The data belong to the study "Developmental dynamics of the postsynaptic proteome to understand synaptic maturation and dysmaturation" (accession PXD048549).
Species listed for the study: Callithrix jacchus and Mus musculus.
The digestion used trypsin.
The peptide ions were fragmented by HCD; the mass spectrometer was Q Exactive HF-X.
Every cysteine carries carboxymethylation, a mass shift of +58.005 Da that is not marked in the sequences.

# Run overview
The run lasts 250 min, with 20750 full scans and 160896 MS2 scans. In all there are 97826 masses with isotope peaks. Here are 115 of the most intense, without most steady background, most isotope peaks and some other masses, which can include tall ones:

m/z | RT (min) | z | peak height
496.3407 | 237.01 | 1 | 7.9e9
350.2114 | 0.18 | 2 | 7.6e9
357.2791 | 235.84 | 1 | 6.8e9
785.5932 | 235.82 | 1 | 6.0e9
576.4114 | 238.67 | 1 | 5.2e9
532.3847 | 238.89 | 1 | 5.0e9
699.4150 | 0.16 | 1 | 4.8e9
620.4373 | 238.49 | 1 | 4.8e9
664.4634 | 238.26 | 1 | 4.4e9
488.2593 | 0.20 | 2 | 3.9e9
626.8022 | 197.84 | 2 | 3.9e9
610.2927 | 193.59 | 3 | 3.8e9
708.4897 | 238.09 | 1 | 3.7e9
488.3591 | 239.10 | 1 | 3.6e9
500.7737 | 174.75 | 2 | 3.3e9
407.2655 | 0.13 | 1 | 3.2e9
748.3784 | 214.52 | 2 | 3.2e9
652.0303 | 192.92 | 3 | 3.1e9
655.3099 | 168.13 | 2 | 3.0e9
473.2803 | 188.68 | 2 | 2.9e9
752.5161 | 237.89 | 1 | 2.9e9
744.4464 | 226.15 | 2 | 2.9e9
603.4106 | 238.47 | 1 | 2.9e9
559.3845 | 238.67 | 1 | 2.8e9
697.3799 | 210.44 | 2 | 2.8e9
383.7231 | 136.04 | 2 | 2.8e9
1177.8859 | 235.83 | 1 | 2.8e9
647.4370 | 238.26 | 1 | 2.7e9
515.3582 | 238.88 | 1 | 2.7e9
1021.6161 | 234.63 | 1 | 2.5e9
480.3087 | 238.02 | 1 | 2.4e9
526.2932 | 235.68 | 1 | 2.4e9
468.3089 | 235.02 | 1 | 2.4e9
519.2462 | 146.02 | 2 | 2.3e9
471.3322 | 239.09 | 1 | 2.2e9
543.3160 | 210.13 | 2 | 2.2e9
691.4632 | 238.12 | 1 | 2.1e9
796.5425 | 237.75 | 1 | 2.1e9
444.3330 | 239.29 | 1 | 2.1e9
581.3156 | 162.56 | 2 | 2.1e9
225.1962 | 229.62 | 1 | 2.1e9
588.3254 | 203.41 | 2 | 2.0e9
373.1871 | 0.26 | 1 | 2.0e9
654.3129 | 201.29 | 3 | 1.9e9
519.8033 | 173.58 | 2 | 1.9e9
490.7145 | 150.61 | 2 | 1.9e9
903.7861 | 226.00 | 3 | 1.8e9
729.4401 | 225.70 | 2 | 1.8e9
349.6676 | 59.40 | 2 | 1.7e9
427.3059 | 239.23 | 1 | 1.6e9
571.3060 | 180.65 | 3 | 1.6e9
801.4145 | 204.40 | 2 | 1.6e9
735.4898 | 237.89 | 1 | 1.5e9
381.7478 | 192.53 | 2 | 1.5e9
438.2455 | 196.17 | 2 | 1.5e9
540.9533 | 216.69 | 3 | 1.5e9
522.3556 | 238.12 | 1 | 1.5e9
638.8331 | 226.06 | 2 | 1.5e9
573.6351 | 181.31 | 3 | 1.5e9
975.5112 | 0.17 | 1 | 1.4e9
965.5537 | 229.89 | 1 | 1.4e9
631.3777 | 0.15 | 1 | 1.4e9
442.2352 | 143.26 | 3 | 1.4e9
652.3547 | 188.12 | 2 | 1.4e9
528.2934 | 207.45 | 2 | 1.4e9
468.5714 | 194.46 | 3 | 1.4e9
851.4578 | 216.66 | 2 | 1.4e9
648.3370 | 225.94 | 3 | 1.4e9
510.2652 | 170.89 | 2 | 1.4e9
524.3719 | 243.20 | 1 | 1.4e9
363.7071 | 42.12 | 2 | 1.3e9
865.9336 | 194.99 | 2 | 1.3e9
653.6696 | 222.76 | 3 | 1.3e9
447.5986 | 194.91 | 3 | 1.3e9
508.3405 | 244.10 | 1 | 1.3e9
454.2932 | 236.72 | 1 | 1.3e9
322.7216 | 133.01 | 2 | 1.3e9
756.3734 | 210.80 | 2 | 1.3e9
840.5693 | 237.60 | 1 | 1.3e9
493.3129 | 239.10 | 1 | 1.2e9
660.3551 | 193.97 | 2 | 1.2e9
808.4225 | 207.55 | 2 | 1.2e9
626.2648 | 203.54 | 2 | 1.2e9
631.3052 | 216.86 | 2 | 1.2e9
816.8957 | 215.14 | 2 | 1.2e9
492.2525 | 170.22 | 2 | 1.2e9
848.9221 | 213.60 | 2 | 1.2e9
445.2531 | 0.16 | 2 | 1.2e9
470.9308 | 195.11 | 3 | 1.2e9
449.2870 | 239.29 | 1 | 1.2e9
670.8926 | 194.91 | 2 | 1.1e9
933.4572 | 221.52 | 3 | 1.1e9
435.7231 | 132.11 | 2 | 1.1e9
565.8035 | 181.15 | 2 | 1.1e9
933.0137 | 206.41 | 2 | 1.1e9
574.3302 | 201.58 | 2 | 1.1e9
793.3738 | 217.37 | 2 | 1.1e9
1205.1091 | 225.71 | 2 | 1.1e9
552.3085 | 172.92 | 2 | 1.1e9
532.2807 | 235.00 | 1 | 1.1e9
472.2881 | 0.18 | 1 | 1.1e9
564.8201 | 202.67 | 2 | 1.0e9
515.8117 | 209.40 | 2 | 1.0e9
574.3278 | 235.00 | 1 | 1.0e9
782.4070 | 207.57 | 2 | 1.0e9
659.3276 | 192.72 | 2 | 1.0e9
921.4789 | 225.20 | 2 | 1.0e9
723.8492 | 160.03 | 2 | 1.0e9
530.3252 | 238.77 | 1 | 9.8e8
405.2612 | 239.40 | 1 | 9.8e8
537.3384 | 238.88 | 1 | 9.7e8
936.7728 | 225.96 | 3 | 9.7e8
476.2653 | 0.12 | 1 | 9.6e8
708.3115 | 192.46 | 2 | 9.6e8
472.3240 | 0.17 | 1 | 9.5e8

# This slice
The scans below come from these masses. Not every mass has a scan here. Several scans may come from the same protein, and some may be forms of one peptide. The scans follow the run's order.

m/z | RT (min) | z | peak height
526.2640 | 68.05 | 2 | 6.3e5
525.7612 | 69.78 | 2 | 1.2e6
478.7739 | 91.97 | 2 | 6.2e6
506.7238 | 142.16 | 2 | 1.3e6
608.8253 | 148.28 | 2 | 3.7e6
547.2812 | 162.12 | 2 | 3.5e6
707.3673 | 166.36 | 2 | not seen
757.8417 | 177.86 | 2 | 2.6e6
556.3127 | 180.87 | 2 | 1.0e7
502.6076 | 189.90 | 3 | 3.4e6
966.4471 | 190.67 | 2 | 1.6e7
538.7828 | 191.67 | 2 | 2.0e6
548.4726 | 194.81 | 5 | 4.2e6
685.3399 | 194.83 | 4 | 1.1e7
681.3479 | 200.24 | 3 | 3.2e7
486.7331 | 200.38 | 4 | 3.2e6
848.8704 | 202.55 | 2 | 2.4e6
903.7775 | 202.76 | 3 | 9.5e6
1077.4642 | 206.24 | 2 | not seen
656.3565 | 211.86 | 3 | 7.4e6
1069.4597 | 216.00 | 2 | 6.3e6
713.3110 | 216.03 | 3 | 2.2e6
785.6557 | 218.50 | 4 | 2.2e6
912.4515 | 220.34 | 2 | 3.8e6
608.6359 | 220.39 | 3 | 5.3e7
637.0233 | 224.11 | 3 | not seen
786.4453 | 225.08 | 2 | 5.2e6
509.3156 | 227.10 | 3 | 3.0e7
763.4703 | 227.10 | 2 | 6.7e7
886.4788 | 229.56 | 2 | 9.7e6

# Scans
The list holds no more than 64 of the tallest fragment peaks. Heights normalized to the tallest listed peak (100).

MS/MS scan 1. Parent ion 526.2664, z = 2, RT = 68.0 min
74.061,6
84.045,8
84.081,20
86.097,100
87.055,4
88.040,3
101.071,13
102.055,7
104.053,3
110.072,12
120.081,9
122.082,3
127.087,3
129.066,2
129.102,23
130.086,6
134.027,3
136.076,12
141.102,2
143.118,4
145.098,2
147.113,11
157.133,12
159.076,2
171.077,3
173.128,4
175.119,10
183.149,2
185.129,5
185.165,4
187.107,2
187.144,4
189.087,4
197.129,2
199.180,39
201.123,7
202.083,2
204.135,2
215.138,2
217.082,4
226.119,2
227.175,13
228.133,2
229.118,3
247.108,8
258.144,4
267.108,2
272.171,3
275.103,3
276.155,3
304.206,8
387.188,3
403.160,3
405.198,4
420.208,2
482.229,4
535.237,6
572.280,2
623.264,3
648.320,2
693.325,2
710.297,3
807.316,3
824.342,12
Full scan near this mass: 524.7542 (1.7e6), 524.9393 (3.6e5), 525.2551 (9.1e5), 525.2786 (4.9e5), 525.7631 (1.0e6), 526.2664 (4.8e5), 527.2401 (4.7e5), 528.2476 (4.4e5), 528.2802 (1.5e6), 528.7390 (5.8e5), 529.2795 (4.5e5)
Assignment: LLNSSMEEK picked at isotope +1
Confidence: 90%
Not ruled out: none
Identified fragments:
mz,ion
84.045,imm. E-H2O
84.081,imm. K-NH3
86.097,imm. L/I
87.055,imm. N
102.055,imm. E
104.053,imm. M
129.102,y1-H2O
130.086,y1-NH3
147.113,y1
199.180,a2
202.083,int. NS
227.175,b2
228.133,int. LN
258.144,y2-H2O
276.155,y2
387.188,y3-H2O
405.198,y3
623.264,y5
710.297,y6
807.316,y7-NH3
824.342,y7

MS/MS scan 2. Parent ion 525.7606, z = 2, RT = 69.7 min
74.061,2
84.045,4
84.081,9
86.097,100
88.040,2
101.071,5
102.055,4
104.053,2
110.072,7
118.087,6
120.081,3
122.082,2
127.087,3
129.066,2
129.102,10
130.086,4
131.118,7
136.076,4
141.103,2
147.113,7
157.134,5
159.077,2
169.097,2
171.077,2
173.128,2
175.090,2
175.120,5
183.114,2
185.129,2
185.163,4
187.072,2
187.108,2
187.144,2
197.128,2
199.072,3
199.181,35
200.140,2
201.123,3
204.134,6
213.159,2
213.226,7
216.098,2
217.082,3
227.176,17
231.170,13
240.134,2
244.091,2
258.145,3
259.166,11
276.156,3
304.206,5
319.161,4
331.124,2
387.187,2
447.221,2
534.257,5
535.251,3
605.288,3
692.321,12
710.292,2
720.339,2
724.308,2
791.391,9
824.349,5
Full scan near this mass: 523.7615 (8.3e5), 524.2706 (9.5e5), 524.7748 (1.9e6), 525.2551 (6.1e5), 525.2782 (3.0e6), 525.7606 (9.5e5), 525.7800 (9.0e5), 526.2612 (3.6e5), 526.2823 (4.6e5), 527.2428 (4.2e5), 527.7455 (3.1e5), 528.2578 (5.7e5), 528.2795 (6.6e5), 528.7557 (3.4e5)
Assignment: LLNSSMEEK
Confidence: 98%
Not ruled out: none
Identified fragments:
mz,ion
84.045,imm. E-H2O
84.081,imm. K-NH3
86.097,imm. L/I
102.055,imm. E
104.053,imm. M
129.102,y1-H2O
130.086,y1-NH3
147.113,y1
199.181,a2
227.176,b2
258.145,y2-H2O
276.156,y2
387.187,y3-H2O
824.349,y7

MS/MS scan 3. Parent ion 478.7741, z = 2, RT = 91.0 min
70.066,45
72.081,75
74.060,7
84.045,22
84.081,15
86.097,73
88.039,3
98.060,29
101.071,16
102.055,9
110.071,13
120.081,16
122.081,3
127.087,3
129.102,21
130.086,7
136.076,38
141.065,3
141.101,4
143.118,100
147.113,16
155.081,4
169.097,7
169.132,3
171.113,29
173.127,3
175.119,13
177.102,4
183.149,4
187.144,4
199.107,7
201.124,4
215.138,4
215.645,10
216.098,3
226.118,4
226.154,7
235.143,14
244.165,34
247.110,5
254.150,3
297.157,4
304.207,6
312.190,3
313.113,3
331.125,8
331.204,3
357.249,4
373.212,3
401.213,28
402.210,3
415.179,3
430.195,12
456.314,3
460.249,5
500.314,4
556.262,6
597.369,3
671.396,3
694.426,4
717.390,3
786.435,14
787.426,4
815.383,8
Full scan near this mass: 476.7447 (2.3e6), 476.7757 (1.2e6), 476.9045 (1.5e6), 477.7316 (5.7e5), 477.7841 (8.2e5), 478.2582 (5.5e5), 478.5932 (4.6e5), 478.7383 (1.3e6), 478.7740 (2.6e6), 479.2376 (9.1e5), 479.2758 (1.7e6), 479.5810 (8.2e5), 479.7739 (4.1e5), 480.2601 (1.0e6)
Assignment: AVDSQVLPK
Confidence: 99%
Not ruled out: none
Identified fragments:
mz,ion
70.066,imm. P
72.081,imm. V
84.045,imm. Q-NH3
84.081,imm. K-NH3
86.097,imm. L/I
88.039,imm. D
101.071,imm. Q
129.102,y1-H2O
130.086,y1-NH3
143.118,a2
147.113,y1
171.113,b2
216.098,int. SQ
226.154,y2-H2O
244.165,y2
313.113,int. DSQ-H2O
331.125,int. DSQ
357.249,y3
430.195,int. VDSQ
456.314,y4
786.435,y7

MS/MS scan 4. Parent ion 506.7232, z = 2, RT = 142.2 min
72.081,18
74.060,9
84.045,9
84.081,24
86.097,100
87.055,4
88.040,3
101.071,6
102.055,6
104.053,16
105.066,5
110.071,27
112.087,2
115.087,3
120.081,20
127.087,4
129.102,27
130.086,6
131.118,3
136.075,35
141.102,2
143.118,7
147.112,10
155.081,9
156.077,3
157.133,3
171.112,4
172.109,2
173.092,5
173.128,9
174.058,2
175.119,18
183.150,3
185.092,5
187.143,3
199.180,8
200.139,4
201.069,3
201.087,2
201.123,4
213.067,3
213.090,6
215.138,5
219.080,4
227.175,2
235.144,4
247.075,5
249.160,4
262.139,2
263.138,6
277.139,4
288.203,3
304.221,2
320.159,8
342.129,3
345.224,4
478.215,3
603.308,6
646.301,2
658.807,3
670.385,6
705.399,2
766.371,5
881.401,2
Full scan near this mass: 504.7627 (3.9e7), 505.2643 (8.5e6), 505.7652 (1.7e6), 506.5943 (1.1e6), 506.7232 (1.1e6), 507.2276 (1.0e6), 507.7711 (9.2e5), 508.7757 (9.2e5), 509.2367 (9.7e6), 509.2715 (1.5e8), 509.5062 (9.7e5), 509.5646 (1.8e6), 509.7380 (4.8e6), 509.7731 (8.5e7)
Assignment: MDYGEELR
Confidence: 99%
Not ruled out: none
Identified fragments:
mz,ion
84.045,imm. E-H2O
86.097,imm. L/I
88.040,imm. D
102.055,imm. E
104.053,imm. M
112.087,imm. R-NH3
136.075,imm. Y
175.119,y1
219.080,a2
247.075,b2
288.203,y2
603.308,y5
766.371,y6
881.401,y7

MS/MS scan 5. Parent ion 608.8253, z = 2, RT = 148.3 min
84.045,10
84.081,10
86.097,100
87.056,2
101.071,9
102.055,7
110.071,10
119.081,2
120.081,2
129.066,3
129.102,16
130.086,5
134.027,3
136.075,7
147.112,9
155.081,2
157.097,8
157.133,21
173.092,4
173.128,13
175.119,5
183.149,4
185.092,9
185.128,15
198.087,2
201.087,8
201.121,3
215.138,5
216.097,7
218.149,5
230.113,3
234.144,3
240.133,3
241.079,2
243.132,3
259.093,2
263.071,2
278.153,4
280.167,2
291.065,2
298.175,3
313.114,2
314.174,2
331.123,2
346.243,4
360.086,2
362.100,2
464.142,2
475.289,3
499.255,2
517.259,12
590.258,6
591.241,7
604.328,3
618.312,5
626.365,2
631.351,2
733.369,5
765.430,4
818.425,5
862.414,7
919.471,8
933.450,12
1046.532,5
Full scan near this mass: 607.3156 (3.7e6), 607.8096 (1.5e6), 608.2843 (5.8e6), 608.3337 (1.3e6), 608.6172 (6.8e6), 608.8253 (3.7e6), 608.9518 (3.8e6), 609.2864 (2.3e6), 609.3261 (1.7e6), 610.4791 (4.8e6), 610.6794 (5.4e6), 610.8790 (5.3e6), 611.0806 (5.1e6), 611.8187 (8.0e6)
Assignment: SPITSLTPGESK
Confidence: 99%
Not ruled out: none
Identified fragments:
mz,ion
84.045,imm. E-H2O
84.081,imm. K-NH3
86.097,imm. L/I
102.055,imm. E
129.102,y1-H2O
130.086,y1-NH3
147.112,y1
157.097,a2
185.092,b2
234.144,y2
280.167,b3-H2O
298.175,b3
499.255,y5-H2O
517.259,y5
618.312,y6
818.425,y8
919.471,y9

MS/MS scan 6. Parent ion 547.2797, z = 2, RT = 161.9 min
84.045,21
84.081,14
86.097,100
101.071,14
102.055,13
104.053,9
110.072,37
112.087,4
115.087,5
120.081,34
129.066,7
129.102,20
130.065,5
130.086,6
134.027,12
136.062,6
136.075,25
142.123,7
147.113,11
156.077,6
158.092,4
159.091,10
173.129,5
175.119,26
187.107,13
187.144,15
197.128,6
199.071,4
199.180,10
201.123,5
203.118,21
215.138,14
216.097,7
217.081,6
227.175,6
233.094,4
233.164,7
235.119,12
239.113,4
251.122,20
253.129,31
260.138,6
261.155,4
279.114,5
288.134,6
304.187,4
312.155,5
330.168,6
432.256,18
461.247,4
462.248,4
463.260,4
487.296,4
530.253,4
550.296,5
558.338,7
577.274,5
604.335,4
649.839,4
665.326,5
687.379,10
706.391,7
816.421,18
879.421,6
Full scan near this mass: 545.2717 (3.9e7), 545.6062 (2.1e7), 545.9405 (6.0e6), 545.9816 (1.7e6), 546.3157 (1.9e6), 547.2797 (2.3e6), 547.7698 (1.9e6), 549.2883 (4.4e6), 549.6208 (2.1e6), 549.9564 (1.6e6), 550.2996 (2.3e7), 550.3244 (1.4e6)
Assignment: LTDVDSPLPH
Confidence: 99%
Not ruled out: none
Identified fragments:
mz,ion
86.097,imm. L/I
110.072,imm. H
156.077,y1
187.144,a2
197.128,b2-H2O
215.138,b2
235.119,y2-H2O
253.129,y2
312.155,b3-H2O
330.168,b3
463.260,y4
550.296,y5
665.326,y6
879.421,y8

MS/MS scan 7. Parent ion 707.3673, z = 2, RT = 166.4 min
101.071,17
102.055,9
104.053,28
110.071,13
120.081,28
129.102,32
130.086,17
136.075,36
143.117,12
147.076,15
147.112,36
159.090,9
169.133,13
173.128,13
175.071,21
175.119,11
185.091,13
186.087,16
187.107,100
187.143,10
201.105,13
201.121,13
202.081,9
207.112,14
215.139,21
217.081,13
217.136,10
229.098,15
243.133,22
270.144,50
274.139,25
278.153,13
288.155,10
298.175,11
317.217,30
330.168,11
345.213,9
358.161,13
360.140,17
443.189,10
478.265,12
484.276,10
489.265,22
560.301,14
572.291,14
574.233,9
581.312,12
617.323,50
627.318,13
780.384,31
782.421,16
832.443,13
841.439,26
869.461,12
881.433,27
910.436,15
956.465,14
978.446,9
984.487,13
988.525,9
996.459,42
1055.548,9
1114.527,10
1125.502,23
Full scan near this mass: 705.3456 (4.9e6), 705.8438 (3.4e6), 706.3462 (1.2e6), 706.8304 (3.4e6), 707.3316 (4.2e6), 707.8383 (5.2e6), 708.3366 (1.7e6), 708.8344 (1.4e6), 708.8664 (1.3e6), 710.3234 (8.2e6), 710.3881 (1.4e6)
Assignment: LTDVDSPLPHYR picked at isotope +1
Confidence: 85%
Not ruled out: none
Identified fragments:
mz,ion
110.071,imm. H
136.075,imm. Y
175.119,y1
187.143,a2
215.139,b2
330.168,b3
572.291,y4
869.461,y7
984.487,y8

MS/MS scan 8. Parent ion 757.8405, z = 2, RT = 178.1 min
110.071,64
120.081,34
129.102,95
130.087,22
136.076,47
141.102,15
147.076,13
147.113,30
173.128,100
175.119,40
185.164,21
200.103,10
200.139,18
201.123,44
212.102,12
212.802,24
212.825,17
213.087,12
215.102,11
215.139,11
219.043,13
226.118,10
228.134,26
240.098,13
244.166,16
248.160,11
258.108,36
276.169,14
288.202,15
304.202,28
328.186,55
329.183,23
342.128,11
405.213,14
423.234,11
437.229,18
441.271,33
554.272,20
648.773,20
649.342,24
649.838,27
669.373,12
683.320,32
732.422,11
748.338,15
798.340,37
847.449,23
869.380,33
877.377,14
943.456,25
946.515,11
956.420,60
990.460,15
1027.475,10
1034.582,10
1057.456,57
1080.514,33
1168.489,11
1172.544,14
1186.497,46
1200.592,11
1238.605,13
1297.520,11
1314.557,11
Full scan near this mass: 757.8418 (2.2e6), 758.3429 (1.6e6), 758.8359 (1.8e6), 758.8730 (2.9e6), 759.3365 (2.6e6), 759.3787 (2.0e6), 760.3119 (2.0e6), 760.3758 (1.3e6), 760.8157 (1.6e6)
Assignment: SLQETSADEMTFR
Confidence: 99%
Not ruled out: none
Identified fragments:
mz,ion
120.081,imm. F
173.128,a2
175.119,y1
201.123,b2
329.183,b3
423.234,y3
554.272,y4
648.773,y11-H2O++
683.320,y5
798.340,y6
869.380,y7
956.420,y8
1057.456,y9
1168.489,y10-H2O
1186.497,y10
1297.520,y11-NH3
1314.557,y11

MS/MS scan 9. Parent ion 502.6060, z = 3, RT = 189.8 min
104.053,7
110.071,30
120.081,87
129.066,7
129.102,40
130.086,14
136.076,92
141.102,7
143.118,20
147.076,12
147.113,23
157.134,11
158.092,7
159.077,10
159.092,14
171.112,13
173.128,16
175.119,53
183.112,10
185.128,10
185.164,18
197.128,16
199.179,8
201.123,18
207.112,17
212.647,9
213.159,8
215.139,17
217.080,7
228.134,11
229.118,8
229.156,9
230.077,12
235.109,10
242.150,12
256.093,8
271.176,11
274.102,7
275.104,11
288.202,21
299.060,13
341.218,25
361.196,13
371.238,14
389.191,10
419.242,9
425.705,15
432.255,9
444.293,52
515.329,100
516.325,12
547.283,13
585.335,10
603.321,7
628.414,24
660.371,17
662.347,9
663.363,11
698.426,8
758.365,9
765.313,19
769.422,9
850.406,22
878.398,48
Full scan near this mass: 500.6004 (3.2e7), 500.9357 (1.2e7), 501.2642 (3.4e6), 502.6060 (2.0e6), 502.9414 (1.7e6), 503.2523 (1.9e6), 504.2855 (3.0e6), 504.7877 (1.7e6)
Assignment: YQDRDSLIAGVIR
Confidence: 99%
Not ruled out: none
Identified fragments:
mz,ion
136.076,imm. Y
158.092,y1-NH3
175.119,y1
228.134,int. AGV
242.150,int. IAG
271.176,y2-NH3
275.104,b2-NH3
288.202,y2
341.218,int. IAGV
444.293,y4
515.329,y5
628.414,y6
663.363,y12-NH3++
765.313,b6
850.406,a7
878.398,b7

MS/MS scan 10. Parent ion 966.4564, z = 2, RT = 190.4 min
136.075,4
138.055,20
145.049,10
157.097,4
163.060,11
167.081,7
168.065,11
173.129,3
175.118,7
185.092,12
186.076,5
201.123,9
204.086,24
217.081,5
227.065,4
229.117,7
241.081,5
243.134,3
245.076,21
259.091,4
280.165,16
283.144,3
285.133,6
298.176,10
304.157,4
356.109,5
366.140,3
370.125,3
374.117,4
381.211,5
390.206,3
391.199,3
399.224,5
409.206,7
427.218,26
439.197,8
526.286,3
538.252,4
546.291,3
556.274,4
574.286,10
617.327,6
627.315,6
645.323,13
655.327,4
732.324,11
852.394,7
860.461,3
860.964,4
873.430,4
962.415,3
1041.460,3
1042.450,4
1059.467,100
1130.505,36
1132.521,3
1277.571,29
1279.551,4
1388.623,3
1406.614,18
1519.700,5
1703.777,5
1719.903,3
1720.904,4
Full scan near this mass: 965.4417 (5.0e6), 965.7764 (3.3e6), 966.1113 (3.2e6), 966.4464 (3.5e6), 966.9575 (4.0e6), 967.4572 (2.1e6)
Assignment: VEPSLEFAPTEGNQEER
Confidence: 99%
Not ruled out: none
Identified fragments:
mz,ion
157.097,int. PS-CO
167.081,int. PS-H2O
175.118,y1
185.092,int. PS
201.123,a2
229.117,b2
241.081,int. EE-H2O
243.134,int. LE
259.091,int. EE
298.176,a3
304.157,y2
427.218,int. EPSL
526.286,b5
574.286,int. PSLEF
645.323,int. PSLEFA
655.327,b6
732.324,y6
852.394,y15++
873.430,b8
962.415,y8
1041.460,y9-H2O
1059.467,y9
1130.505,y10
1277.571,y11
1406.614,y12
1519.700,y13
1703.777,y15

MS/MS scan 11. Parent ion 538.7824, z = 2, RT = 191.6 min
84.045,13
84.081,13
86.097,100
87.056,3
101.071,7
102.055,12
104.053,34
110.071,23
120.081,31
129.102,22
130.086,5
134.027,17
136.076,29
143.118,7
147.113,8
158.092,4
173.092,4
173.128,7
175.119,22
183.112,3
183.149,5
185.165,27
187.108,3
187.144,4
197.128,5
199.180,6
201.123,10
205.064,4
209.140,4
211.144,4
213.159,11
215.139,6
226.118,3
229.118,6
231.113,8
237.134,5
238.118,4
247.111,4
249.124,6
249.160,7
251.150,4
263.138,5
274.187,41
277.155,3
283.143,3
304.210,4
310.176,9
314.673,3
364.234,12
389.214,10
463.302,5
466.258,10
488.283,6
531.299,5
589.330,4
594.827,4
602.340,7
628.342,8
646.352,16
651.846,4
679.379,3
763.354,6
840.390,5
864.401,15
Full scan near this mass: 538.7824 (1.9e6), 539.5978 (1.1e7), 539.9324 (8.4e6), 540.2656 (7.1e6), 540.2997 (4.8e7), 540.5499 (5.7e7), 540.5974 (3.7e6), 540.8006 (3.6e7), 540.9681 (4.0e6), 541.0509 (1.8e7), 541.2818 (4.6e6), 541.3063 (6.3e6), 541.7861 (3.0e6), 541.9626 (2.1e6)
Assignment: VLTCAAVWR
Confidence: 99%
Not ruled out: none
Identified fragments:
mz,ion
86.097,imm. L/I
158.092,y1-NH3
175.119,y1
185.165,a2
213.159,b2
531.299,y4
602.340,y5
763.354,y6
864.401,y7
Likely also present: LLHVSECMGTVDVR [z=3] - y2 274.187, b3 364.234, y3 389.214, b4 463.302, y4 488.283, y5 589.330, y6 646.352, b6 679.379, b7 840.390

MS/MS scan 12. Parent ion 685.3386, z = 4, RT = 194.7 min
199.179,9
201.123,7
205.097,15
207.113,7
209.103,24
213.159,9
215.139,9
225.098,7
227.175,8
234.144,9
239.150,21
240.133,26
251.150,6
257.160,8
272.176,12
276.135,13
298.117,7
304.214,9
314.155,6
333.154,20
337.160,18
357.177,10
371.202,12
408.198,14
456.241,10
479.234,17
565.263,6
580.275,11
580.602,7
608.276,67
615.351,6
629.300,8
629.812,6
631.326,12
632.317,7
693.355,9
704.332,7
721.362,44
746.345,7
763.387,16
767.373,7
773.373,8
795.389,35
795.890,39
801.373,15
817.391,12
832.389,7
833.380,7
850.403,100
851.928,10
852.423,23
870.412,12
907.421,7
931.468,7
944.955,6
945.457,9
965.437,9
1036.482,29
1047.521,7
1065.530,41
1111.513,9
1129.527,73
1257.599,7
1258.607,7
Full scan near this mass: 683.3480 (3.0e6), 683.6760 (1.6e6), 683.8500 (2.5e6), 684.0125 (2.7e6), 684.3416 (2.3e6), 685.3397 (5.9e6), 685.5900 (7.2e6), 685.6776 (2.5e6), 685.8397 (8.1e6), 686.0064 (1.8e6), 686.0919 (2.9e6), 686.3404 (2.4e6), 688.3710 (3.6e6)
Assignment: AHQAAEIEWLGFQKPSQADM[Oxidation]LHSK
Confidence: 99%
Not ruled out: none
Identified fragments:
mz,ion
205.097,int. GF
209.103,b2
225.098,int. HS
234.144,y2
251.150,int. LH
257.160,int. QK
276.135,int. FQ
333.154,int. GFQ
337.160,b3
371.202,y3
408.198,b4
479.234,b5
565.263,y10++
608.276,b6
631.326,y5
704.332,b7-NH3
721.362,b7
746.345,y6
763.387,y14-CH4SO++
795.389,y14++
795.890,y14++ isotope
817.391,y7
832.389,b8-H2O
833.380,b8-NH3
850.403,b8
851.928,y15++
1036.482,b9
1065.530,y10-CH4SO
1111.513,y10-H2O
1129.527,y10

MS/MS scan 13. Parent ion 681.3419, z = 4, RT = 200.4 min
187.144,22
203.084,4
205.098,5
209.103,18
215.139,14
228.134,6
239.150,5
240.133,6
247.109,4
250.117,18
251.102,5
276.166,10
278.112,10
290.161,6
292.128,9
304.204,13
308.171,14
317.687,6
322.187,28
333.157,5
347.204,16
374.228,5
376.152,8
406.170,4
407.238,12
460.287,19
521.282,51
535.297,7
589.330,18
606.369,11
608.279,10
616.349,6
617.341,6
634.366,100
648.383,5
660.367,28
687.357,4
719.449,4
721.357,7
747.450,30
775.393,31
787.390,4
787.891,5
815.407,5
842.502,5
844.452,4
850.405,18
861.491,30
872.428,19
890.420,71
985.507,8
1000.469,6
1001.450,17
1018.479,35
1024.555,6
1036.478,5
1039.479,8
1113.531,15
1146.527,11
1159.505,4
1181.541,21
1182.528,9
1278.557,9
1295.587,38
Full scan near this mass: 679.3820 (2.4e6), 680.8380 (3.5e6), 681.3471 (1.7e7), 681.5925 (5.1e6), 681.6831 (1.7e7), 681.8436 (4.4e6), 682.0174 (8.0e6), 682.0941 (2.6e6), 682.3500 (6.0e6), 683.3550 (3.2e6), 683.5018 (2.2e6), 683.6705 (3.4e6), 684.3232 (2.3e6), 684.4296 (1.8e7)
Compared with scan 12, this peptide measures about 15.99 Da lighter. Shared peaks include scan 12's b2, b6, b7, b8 and b9. Shifted by that mass, divided by the ion's charge: scan 12's y10 to 1113.531, y14++ to 787.390.
Assignment: AHQAAEIEWLGFQKPSQADMLHSK
Confidence: 90%
Not ruled out: none
Identified fragments:
mz,ion
209.103,b2
308.171,y5++
608.279,b6
721.357,b7
787.390,y14++
787.891,y14++ isotope
850.405,b8
1018.479,b9-H2O
1036.478,b9
1113.531,y10
Likely also present: HAVVNLINYQDDAELATR [z=3] - y2 276.166, y3 347.204, b4 407.238, y4 460.287, b5 521.282, y5 589.330, b6 634.366, y6 660.367, b7 747.450, y7 775.393, b8 861.491, y8 890.420, b9 1024.555, y10 1181.541, y11 1295.587

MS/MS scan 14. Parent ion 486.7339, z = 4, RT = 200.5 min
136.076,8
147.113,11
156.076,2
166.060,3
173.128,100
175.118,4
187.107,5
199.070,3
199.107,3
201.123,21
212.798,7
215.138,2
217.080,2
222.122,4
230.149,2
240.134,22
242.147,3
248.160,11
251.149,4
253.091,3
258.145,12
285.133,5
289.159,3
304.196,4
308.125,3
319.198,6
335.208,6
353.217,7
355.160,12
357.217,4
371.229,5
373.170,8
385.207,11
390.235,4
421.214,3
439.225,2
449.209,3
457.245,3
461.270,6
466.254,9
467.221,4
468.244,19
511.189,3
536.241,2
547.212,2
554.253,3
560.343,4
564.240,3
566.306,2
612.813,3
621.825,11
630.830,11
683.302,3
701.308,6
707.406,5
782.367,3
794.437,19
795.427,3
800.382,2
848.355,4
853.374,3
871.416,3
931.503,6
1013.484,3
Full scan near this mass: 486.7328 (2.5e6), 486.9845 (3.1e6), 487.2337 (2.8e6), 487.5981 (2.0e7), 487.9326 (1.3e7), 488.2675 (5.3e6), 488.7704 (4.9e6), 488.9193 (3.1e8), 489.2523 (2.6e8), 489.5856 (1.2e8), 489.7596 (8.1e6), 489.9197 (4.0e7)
Assignment: LQFHDVAGDIFHQQCK
Confidence: 90%
Not ruled out: none
Identified fragments:
mz,ion
147.113,y1
242.147,b2
308.125,y2
547.212,y4-NH3
564.240,y4
701.308,y5
848.355,y6

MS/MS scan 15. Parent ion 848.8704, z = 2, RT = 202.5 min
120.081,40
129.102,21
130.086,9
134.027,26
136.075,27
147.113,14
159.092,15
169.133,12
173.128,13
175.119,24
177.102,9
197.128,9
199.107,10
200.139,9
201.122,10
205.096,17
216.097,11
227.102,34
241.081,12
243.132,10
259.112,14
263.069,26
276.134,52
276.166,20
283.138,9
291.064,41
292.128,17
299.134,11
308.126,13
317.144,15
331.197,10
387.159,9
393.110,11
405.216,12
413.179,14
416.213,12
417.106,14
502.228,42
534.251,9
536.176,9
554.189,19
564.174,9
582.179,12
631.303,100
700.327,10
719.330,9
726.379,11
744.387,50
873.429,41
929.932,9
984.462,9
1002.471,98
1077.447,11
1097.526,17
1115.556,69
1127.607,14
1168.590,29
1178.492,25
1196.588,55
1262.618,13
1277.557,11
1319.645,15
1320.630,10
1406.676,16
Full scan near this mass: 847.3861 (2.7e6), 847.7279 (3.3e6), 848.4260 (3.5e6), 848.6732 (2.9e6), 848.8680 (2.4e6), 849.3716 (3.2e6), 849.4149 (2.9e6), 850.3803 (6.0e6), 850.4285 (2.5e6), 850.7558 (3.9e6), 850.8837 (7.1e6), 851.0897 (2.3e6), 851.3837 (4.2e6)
Assignment: CESGFIEELPEETR
Confidence: 99%
Not ruled out: none
Identified fragments:
mz,ion
120.081,imm. F
134.027,a1
175.119,y1
177.102,int. GF-CO
199.107,int. PE-CO
205.096,int. GF
227.102,int. PE
243.132,int. IE
263.069,a2
276.166,y2
291.064,b2
292.128,int. SGF
417.106,b4-H2O
534.251,y4
554.189,a5
564.174,b5-H2O
582.179,b5
631.303,y5
726.379,y6-H2O
744.387,y6
873.429,y7
984.462,y8-H2O
1002.471,y8
1115.556,y9
1262.618,y10
1319.645,y11
1406.676,y12

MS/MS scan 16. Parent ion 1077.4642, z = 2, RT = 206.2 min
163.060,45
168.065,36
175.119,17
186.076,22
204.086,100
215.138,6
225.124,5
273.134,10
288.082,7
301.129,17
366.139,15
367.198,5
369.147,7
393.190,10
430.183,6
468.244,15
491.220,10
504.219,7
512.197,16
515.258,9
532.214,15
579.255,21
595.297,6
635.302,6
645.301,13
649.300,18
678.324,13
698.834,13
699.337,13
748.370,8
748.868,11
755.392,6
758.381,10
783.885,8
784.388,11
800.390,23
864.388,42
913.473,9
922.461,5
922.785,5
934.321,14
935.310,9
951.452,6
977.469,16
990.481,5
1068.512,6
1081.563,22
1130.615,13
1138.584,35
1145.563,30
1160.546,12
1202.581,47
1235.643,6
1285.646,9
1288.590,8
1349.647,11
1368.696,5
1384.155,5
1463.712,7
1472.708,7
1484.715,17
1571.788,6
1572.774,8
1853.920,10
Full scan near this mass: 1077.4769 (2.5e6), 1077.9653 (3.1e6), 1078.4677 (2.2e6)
Assignment: ELGDDCNFGPALGEVGEAM[Oxidation]R
Confidence: 99%
Not ruled out: none
Identified fragments:
mz,ion
175.119,y1
215.138,a2
225.124,b2-H2O
288.082,int. GDD
393.190,y3
468.244,int. PALGE
504.219,y4-H2O
512.197,b5-H2O
515.258,y5-CH4SO
579.255,y5
678.324,y6
800.390,y8-CH4SO
864.388,y8
913.473,y9-CH4SO
934.321,b8-H2O
935.310,b8-NH3
977.469,y9
1081.563,y11-CH4SO
1138.584,y12-CH4SO
1145.563,y11
1202.581,y12
1285.646,y13-CH4SO
1349.647,y13

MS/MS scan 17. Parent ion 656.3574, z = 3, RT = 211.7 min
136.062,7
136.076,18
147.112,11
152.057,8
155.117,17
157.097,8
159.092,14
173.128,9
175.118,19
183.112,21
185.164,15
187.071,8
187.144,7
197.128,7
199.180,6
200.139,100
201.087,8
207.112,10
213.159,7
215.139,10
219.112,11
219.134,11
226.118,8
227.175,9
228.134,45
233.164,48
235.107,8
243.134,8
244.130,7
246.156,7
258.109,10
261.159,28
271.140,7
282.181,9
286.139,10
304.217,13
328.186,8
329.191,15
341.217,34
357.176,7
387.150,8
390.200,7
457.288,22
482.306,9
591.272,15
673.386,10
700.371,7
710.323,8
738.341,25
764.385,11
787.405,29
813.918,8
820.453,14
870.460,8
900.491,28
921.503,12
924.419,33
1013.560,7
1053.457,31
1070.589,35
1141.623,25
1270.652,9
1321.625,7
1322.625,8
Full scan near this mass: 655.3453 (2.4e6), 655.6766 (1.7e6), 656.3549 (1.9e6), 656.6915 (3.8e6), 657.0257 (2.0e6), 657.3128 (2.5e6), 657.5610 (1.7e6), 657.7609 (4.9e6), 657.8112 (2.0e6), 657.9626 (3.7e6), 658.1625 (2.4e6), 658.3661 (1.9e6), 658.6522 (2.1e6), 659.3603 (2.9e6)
Assignment: NLLVDAAEAGLLSQDKGPR
Confidence: 99%
Not ruled out: none
Identified fragments:
mz,ion
175.118,y1
185.164,int. LV-CO
187.071,int. DA
199.180,int. LL-CO
200.139,a2
201.087,int. AE
213.159,int. LV
227.175,int. LL
228.134,b2
244.130,int. DK
258.109,int. DAA
286.139,int. VDA
328.186,int. LVD
329.191,y3
341.217,b3
357.176,int. VDAA
387.150,int. DAAE
457.288,y4
700.371,y6
764.385,y15++
787.405,y7
813.918,y16++
870.460,y17++
900.491,y8
1013.560,y9
1070.589,y10
1141.623,y11
1270.652,y12

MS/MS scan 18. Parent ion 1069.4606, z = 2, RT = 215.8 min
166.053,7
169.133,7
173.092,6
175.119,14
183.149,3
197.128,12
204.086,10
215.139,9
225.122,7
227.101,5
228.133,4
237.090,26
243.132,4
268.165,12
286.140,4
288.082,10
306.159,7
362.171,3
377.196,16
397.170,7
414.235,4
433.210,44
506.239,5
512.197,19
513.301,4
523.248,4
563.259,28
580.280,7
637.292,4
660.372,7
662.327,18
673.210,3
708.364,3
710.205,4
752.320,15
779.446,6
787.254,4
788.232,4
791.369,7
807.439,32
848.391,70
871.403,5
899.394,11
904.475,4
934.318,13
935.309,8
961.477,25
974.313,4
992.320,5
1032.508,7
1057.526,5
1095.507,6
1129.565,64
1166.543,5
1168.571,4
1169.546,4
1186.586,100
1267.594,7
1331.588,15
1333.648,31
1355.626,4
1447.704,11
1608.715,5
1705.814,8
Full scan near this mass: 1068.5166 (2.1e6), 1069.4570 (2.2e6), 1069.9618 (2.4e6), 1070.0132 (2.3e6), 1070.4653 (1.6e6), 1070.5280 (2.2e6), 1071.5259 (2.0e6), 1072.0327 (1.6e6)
Relative to scan 16, the neutral mass is about 16.01 Da lighter. The peaks in common include scan 16's y1. Moved by the same mass: that scan's y5 to 563.259, y6 to 662.327, y8 to 848.391, y9 to 961.477, y11 to 1129.565.
Assignment: ELGDDCNFGPALGEVGEAMR
Confidence: 99%
Not ruled out: none
Identified fragments:
mz,ion
175.119,y1
215.139,a2
225.122,b2-H2O
243.132,b2
286.140,int. LGD
288.082,int. GDD
306.159,y2
377.196,y3
397.170,b4-H2O
506.239,y4
512.197,b5-H2O
563.259,y5
662.327,y6
673.210,b6-H2O
787.254,b7-H2O
788.232,b7-NH3
791.369,y7
848.391,y8
934.318,b8-H2O
935.309,b8-NH3
961.477,y9
992.320,b9-NH3
1032.508,y10
1129.565,y11
1168.571,y12-H2O
1186.586,y12
1333.648,y13
1447.704,y14
1608.715,y15

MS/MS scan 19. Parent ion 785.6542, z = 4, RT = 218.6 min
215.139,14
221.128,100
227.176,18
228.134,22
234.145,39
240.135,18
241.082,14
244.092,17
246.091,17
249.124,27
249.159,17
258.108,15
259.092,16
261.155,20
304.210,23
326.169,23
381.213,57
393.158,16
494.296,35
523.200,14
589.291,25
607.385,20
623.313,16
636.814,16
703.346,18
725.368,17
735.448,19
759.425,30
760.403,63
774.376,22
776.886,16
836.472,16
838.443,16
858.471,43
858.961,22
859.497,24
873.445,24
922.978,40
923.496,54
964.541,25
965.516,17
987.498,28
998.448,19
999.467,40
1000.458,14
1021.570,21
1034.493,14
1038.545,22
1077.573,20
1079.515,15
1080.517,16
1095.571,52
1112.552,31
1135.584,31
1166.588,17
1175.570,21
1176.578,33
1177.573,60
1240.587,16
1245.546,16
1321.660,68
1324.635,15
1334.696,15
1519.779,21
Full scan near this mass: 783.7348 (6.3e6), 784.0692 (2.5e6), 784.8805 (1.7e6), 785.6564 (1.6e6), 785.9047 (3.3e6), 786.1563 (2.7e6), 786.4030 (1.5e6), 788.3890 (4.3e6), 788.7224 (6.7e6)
Assignment: VVEKDNDVLLHWAPVEEAGDSTQIIFSK
Confidence: 90%
Not ruled out: none
Identified fragments:
mz,ion
234.145,y2
244.092,int. AGD
258.108,int. EAG
326.169,int. PVE
381.213,y3
494.296,y4
607.385,y5
735.448,y6
760.403,b13++
836.472,y7
858.471,b15++
922.978,b16++
987.498,b17++
999.467,y18-NH3++
1038.545,y9
1077.573,y10-H2O
1095.571,y10
1112.552,y20-NH3++
1166.588,y11
1519.779,b13

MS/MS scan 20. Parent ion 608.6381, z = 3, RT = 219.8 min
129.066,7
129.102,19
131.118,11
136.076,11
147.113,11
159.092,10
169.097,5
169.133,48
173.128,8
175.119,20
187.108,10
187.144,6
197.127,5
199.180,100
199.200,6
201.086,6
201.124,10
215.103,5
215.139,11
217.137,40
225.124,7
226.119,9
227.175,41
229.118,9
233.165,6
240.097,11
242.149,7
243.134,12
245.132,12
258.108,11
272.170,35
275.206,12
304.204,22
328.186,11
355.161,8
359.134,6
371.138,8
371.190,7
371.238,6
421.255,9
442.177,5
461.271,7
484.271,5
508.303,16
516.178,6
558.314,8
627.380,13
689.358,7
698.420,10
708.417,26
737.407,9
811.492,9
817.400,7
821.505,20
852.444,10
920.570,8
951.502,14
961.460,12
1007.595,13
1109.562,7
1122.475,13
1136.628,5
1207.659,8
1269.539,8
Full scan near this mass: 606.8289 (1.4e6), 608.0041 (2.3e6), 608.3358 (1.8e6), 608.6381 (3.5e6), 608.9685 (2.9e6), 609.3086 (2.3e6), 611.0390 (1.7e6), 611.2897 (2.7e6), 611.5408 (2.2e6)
Assignment: LILDVFCGSQMHFVR picked at isotope +1
Confidence: 99%
Not ruled out: none
Identified fragments:
mz,ion
175.119,y1
199.180,a2
227.175,b2
328.186,int. LDV
421.255,y3
558.314,y4
689.358,y5
817.400,y6
961.460,y8
1122.475,y9
1269.539,y10

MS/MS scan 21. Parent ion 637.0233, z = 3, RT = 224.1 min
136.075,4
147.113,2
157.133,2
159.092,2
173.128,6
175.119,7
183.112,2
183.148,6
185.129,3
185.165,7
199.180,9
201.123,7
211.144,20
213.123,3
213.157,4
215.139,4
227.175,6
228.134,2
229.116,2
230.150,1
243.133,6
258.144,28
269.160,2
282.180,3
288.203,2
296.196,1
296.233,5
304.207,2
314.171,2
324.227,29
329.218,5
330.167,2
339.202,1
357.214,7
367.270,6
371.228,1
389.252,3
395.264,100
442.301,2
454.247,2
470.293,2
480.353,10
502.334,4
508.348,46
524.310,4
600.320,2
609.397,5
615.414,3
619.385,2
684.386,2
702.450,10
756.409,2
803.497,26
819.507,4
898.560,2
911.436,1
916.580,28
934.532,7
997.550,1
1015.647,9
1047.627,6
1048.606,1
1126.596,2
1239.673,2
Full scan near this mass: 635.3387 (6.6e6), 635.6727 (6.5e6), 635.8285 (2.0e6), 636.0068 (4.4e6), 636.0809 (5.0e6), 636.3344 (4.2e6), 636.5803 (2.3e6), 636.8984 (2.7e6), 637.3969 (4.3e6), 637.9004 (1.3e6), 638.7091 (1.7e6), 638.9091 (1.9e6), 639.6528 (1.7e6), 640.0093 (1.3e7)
Assignment: ISLEVQLEQLRPFSHL
Confidence: 90%
Not ruled out: none
Identified fragments:
mz,ion
173.128,a2
183.112,b2-H2O
201.123,b2
243.133,y4-H2O++
269.160,y2
296.196,b3-H2O
524.310,b5-H2O
600.320,y5
684.386,y11++
756.409,y6
997.550,y8
1126.596,y9
1239.673,y10

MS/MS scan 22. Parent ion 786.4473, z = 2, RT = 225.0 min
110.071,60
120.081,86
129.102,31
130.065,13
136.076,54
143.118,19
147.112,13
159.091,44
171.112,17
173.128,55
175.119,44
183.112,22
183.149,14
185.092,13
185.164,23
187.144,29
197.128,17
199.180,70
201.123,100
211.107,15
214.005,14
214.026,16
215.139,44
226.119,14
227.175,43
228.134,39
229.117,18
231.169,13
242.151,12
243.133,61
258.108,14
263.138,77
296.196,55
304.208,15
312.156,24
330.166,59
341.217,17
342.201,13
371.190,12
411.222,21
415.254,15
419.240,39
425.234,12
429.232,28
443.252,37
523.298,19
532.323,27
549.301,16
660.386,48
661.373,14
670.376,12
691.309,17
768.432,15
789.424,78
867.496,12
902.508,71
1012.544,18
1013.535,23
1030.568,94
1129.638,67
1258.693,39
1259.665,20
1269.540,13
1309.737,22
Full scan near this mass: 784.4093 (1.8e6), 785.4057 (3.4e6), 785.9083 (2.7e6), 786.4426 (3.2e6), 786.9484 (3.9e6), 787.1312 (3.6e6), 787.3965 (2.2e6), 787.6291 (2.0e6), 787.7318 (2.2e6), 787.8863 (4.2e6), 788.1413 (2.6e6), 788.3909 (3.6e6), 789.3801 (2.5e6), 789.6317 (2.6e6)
Against scan 21, the neutral mass is about 337.17 Da lighter. The peaks in common include scan 21's b2. Moved by the same mass: that scan's y6 to 419.240 (y3 here), y8 to 660.386 (y5 here), y9 to 789.424 (y6 here), y10 to 902.508 (y7 here).
Assignment: ISLEVQLEQLRPF
Confidence: 99%
Not ruled out: none
Identified fragments:
mz,ion
120.081,imm. F
173.128,a2
183.112,b2-H2O
201.123,b2
211.107,int. EV-H2O
215.139,int. LE-CO
228.134,int. VQ
229.117,int. EV
242.151,int. QL
243.133,int. LE
258.108,int. EQ
263.138,y2
296.196,b3-H2O
312.156,int. SLE-H2O
330.166,int. SLE
341.217,int. VQL
342.201,int. LEV
371.190,int. QLE
415.254,a4
419.240,y3
425.234,b4-H2O
429.232,int. SLEV
443.252,b4
532.323,y4
660.386,y5
670.376,b6
789.424,y6
902.508,y7
1013.535,y8-NH3
1030.568,y8
1129.638,y9
1309.737,b11

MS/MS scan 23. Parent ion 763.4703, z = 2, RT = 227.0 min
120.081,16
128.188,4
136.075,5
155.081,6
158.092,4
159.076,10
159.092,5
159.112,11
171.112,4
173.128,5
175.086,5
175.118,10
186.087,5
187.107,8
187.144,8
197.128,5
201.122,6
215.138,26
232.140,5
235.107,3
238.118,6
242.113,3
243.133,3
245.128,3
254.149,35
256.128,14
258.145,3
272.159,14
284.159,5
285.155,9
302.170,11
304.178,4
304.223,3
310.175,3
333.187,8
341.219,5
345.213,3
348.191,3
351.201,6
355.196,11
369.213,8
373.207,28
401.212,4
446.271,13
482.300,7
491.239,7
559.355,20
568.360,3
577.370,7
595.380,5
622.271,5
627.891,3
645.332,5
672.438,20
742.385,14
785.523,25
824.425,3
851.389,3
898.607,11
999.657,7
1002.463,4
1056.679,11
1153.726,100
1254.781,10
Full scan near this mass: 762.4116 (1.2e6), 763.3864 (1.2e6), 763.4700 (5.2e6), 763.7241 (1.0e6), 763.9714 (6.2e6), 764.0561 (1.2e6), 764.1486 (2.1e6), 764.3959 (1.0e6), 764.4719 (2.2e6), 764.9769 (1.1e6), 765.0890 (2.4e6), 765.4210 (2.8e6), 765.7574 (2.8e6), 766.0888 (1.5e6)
Assignment: ASITPGTILIILTGR
Confidence: 99%
Not ruled out: none
Identified fragments:
mz,ion
155.081,int. PG
158.092,y1-NH3
159.076,b2
173.128,int. SI-CO
175.118,y1
187.144,int. IT-CO
197.128,int. IT-H2O
201.122,int. SI
215.138,int. IT
232.140,y2
238.118,int. TPG-H2O
254.149,b3-H2O
256.128,int. TPG
272.159,b3
284.159,int. SIT-H2O
302.170,int. SIT
333.187,y3
345.213,a4
355.196,b4-H2O
369.213,int. ITPG
373.207,b4
446.271,y4
559.355,y5
568.360,y11-H2O++
577.370,y11++
595.380,int. PGTILI
627.891,y12++
672.438,y6
785.523,y7
898.607,y8
999.657,y9
1056.679,y10
1153.726,y11
1254.781,y12

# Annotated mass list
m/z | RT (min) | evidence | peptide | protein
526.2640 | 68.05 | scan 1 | LLNSSMEEK picked at isotope +1 | ERMN
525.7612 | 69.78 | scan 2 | LLNSSMEEK | ERMN
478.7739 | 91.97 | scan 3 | AVDSQVLPK | Large ribosomal subunit protein eL6 (A0A8I3X5X1)
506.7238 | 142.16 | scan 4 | MDYGEELR | SYT11
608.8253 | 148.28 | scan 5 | SPITSLTPGESK | SYT11
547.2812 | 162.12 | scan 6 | LTDVDSPLPH | ERMN
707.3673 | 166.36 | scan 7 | LTDVDSPLPHYR picked at isotope +1 | ERMN
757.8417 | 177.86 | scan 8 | SLQETSADEMTFR | ERMN
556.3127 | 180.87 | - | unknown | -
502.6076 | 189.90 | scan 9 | YQDRDSLIAGVIR | TBC1D17
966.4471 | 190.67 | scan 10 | VEPSLEFAPTEGNQEER | ERMN
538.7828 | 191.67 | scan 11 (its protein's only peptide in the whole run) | VLTCAAVWR | EIPR1 (rests on one peptide)
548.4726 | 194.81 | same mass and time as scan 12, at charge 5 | AHQAAEIEWLGFQKPSQADM[Oxidation]LHSK | ERMN
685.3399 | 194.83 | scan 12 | AHQAAEIEWLGFQKPSQADM[Oxidation]LHSK | ERMN
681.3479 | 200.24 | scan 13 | AHQAAEIEWLGFQKPSQADMLHSK | ERMN
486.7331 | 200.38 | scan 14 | LQFHDVAGDIFHQQCK | G6PD
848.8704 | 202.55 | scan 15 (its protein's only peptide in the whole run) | CESGFIEELPEETR | Rnf126 (rests on one peptide)
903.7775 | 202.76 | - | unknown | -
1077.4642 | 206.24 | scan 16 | ELGDDCNFGPALGEVGEAM[Oxidation]R | SH3GL2
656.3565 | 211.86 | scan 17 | NLLVDAAEAGLLSQDKGPR | SYT11
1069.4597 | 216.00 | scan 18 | ELGDDCNFGPALGEVGEAMR | SH3GL2
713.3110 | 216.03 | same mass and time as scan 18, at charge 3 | ELGDDCNFGPALGEVGEAMR | SH3GL2
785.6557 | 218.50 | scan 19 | VVEKDNDVLLHWAPVEEAGDSTQIIFSK | TBC1D17
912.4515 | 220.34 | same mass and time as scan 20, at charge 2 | LILDVFCGSQMHFVR picked at isotope +1 | G6PD
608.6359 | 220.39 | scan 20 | LILDVFCGSQMHFVR picked at isotope +1 | G6PD
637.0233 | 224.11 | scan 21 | ISLEVQLEQLRPFSHL | Reps1
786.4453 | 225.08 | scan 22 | ISLEVQLEQLRPF | Reps1
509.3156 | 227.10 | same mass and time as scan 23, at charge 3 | ASITPGTILIILTGR | Large ribosomal subunit protein eL6 (A0A8I3X5X1)
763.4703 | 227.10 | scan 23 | ASITPGTILIILTGR | Large ribosomal subunit protein eL6 (A0A8I3X5X1)
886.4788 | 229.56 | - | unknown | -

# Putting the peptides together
- Scans 1, 2, 6, 7, 8, 10, 12 and 13: 6 peptides of Ermin (ERMN, A0A8I3WEY0). These scans cover residues 33-61, 69-77, 98-110 and 151-174 of its 284 residues.
- Scans 3 and 23: 2 peptides of Large ribosomal subunit protein eL6 (A0A8I3X5X1). These scans cover residues 143-157 and 253-261 of its 289 residues.
- Scans 4, 5 and 17: 3 peptides of Synaptotagmin-11 (SYT11, U3EY13). These scans cover residues 93-111 and 126-145 of its 435 residues.
- Scans 9 and 19: 2 peptides of TBC1 domain family member 17 (TBC1D17, U3E120). These scans cover residues 24-64 of its 648 residues.
- Scans 14 and 20: 2 peptides of Glucose-6-phosphate 1-dehydrogenase (G6PD, A0A8I3X187). These scans cover residues 371-386 and 440-454 of its 574 residues.
- Scans 21 and 22: 2 peptides of RalBP1-associated Eps domain-containing protein 1 (Reps1, O54916, Mus musculus). These scans cover residues 780-795 of its 795 residues.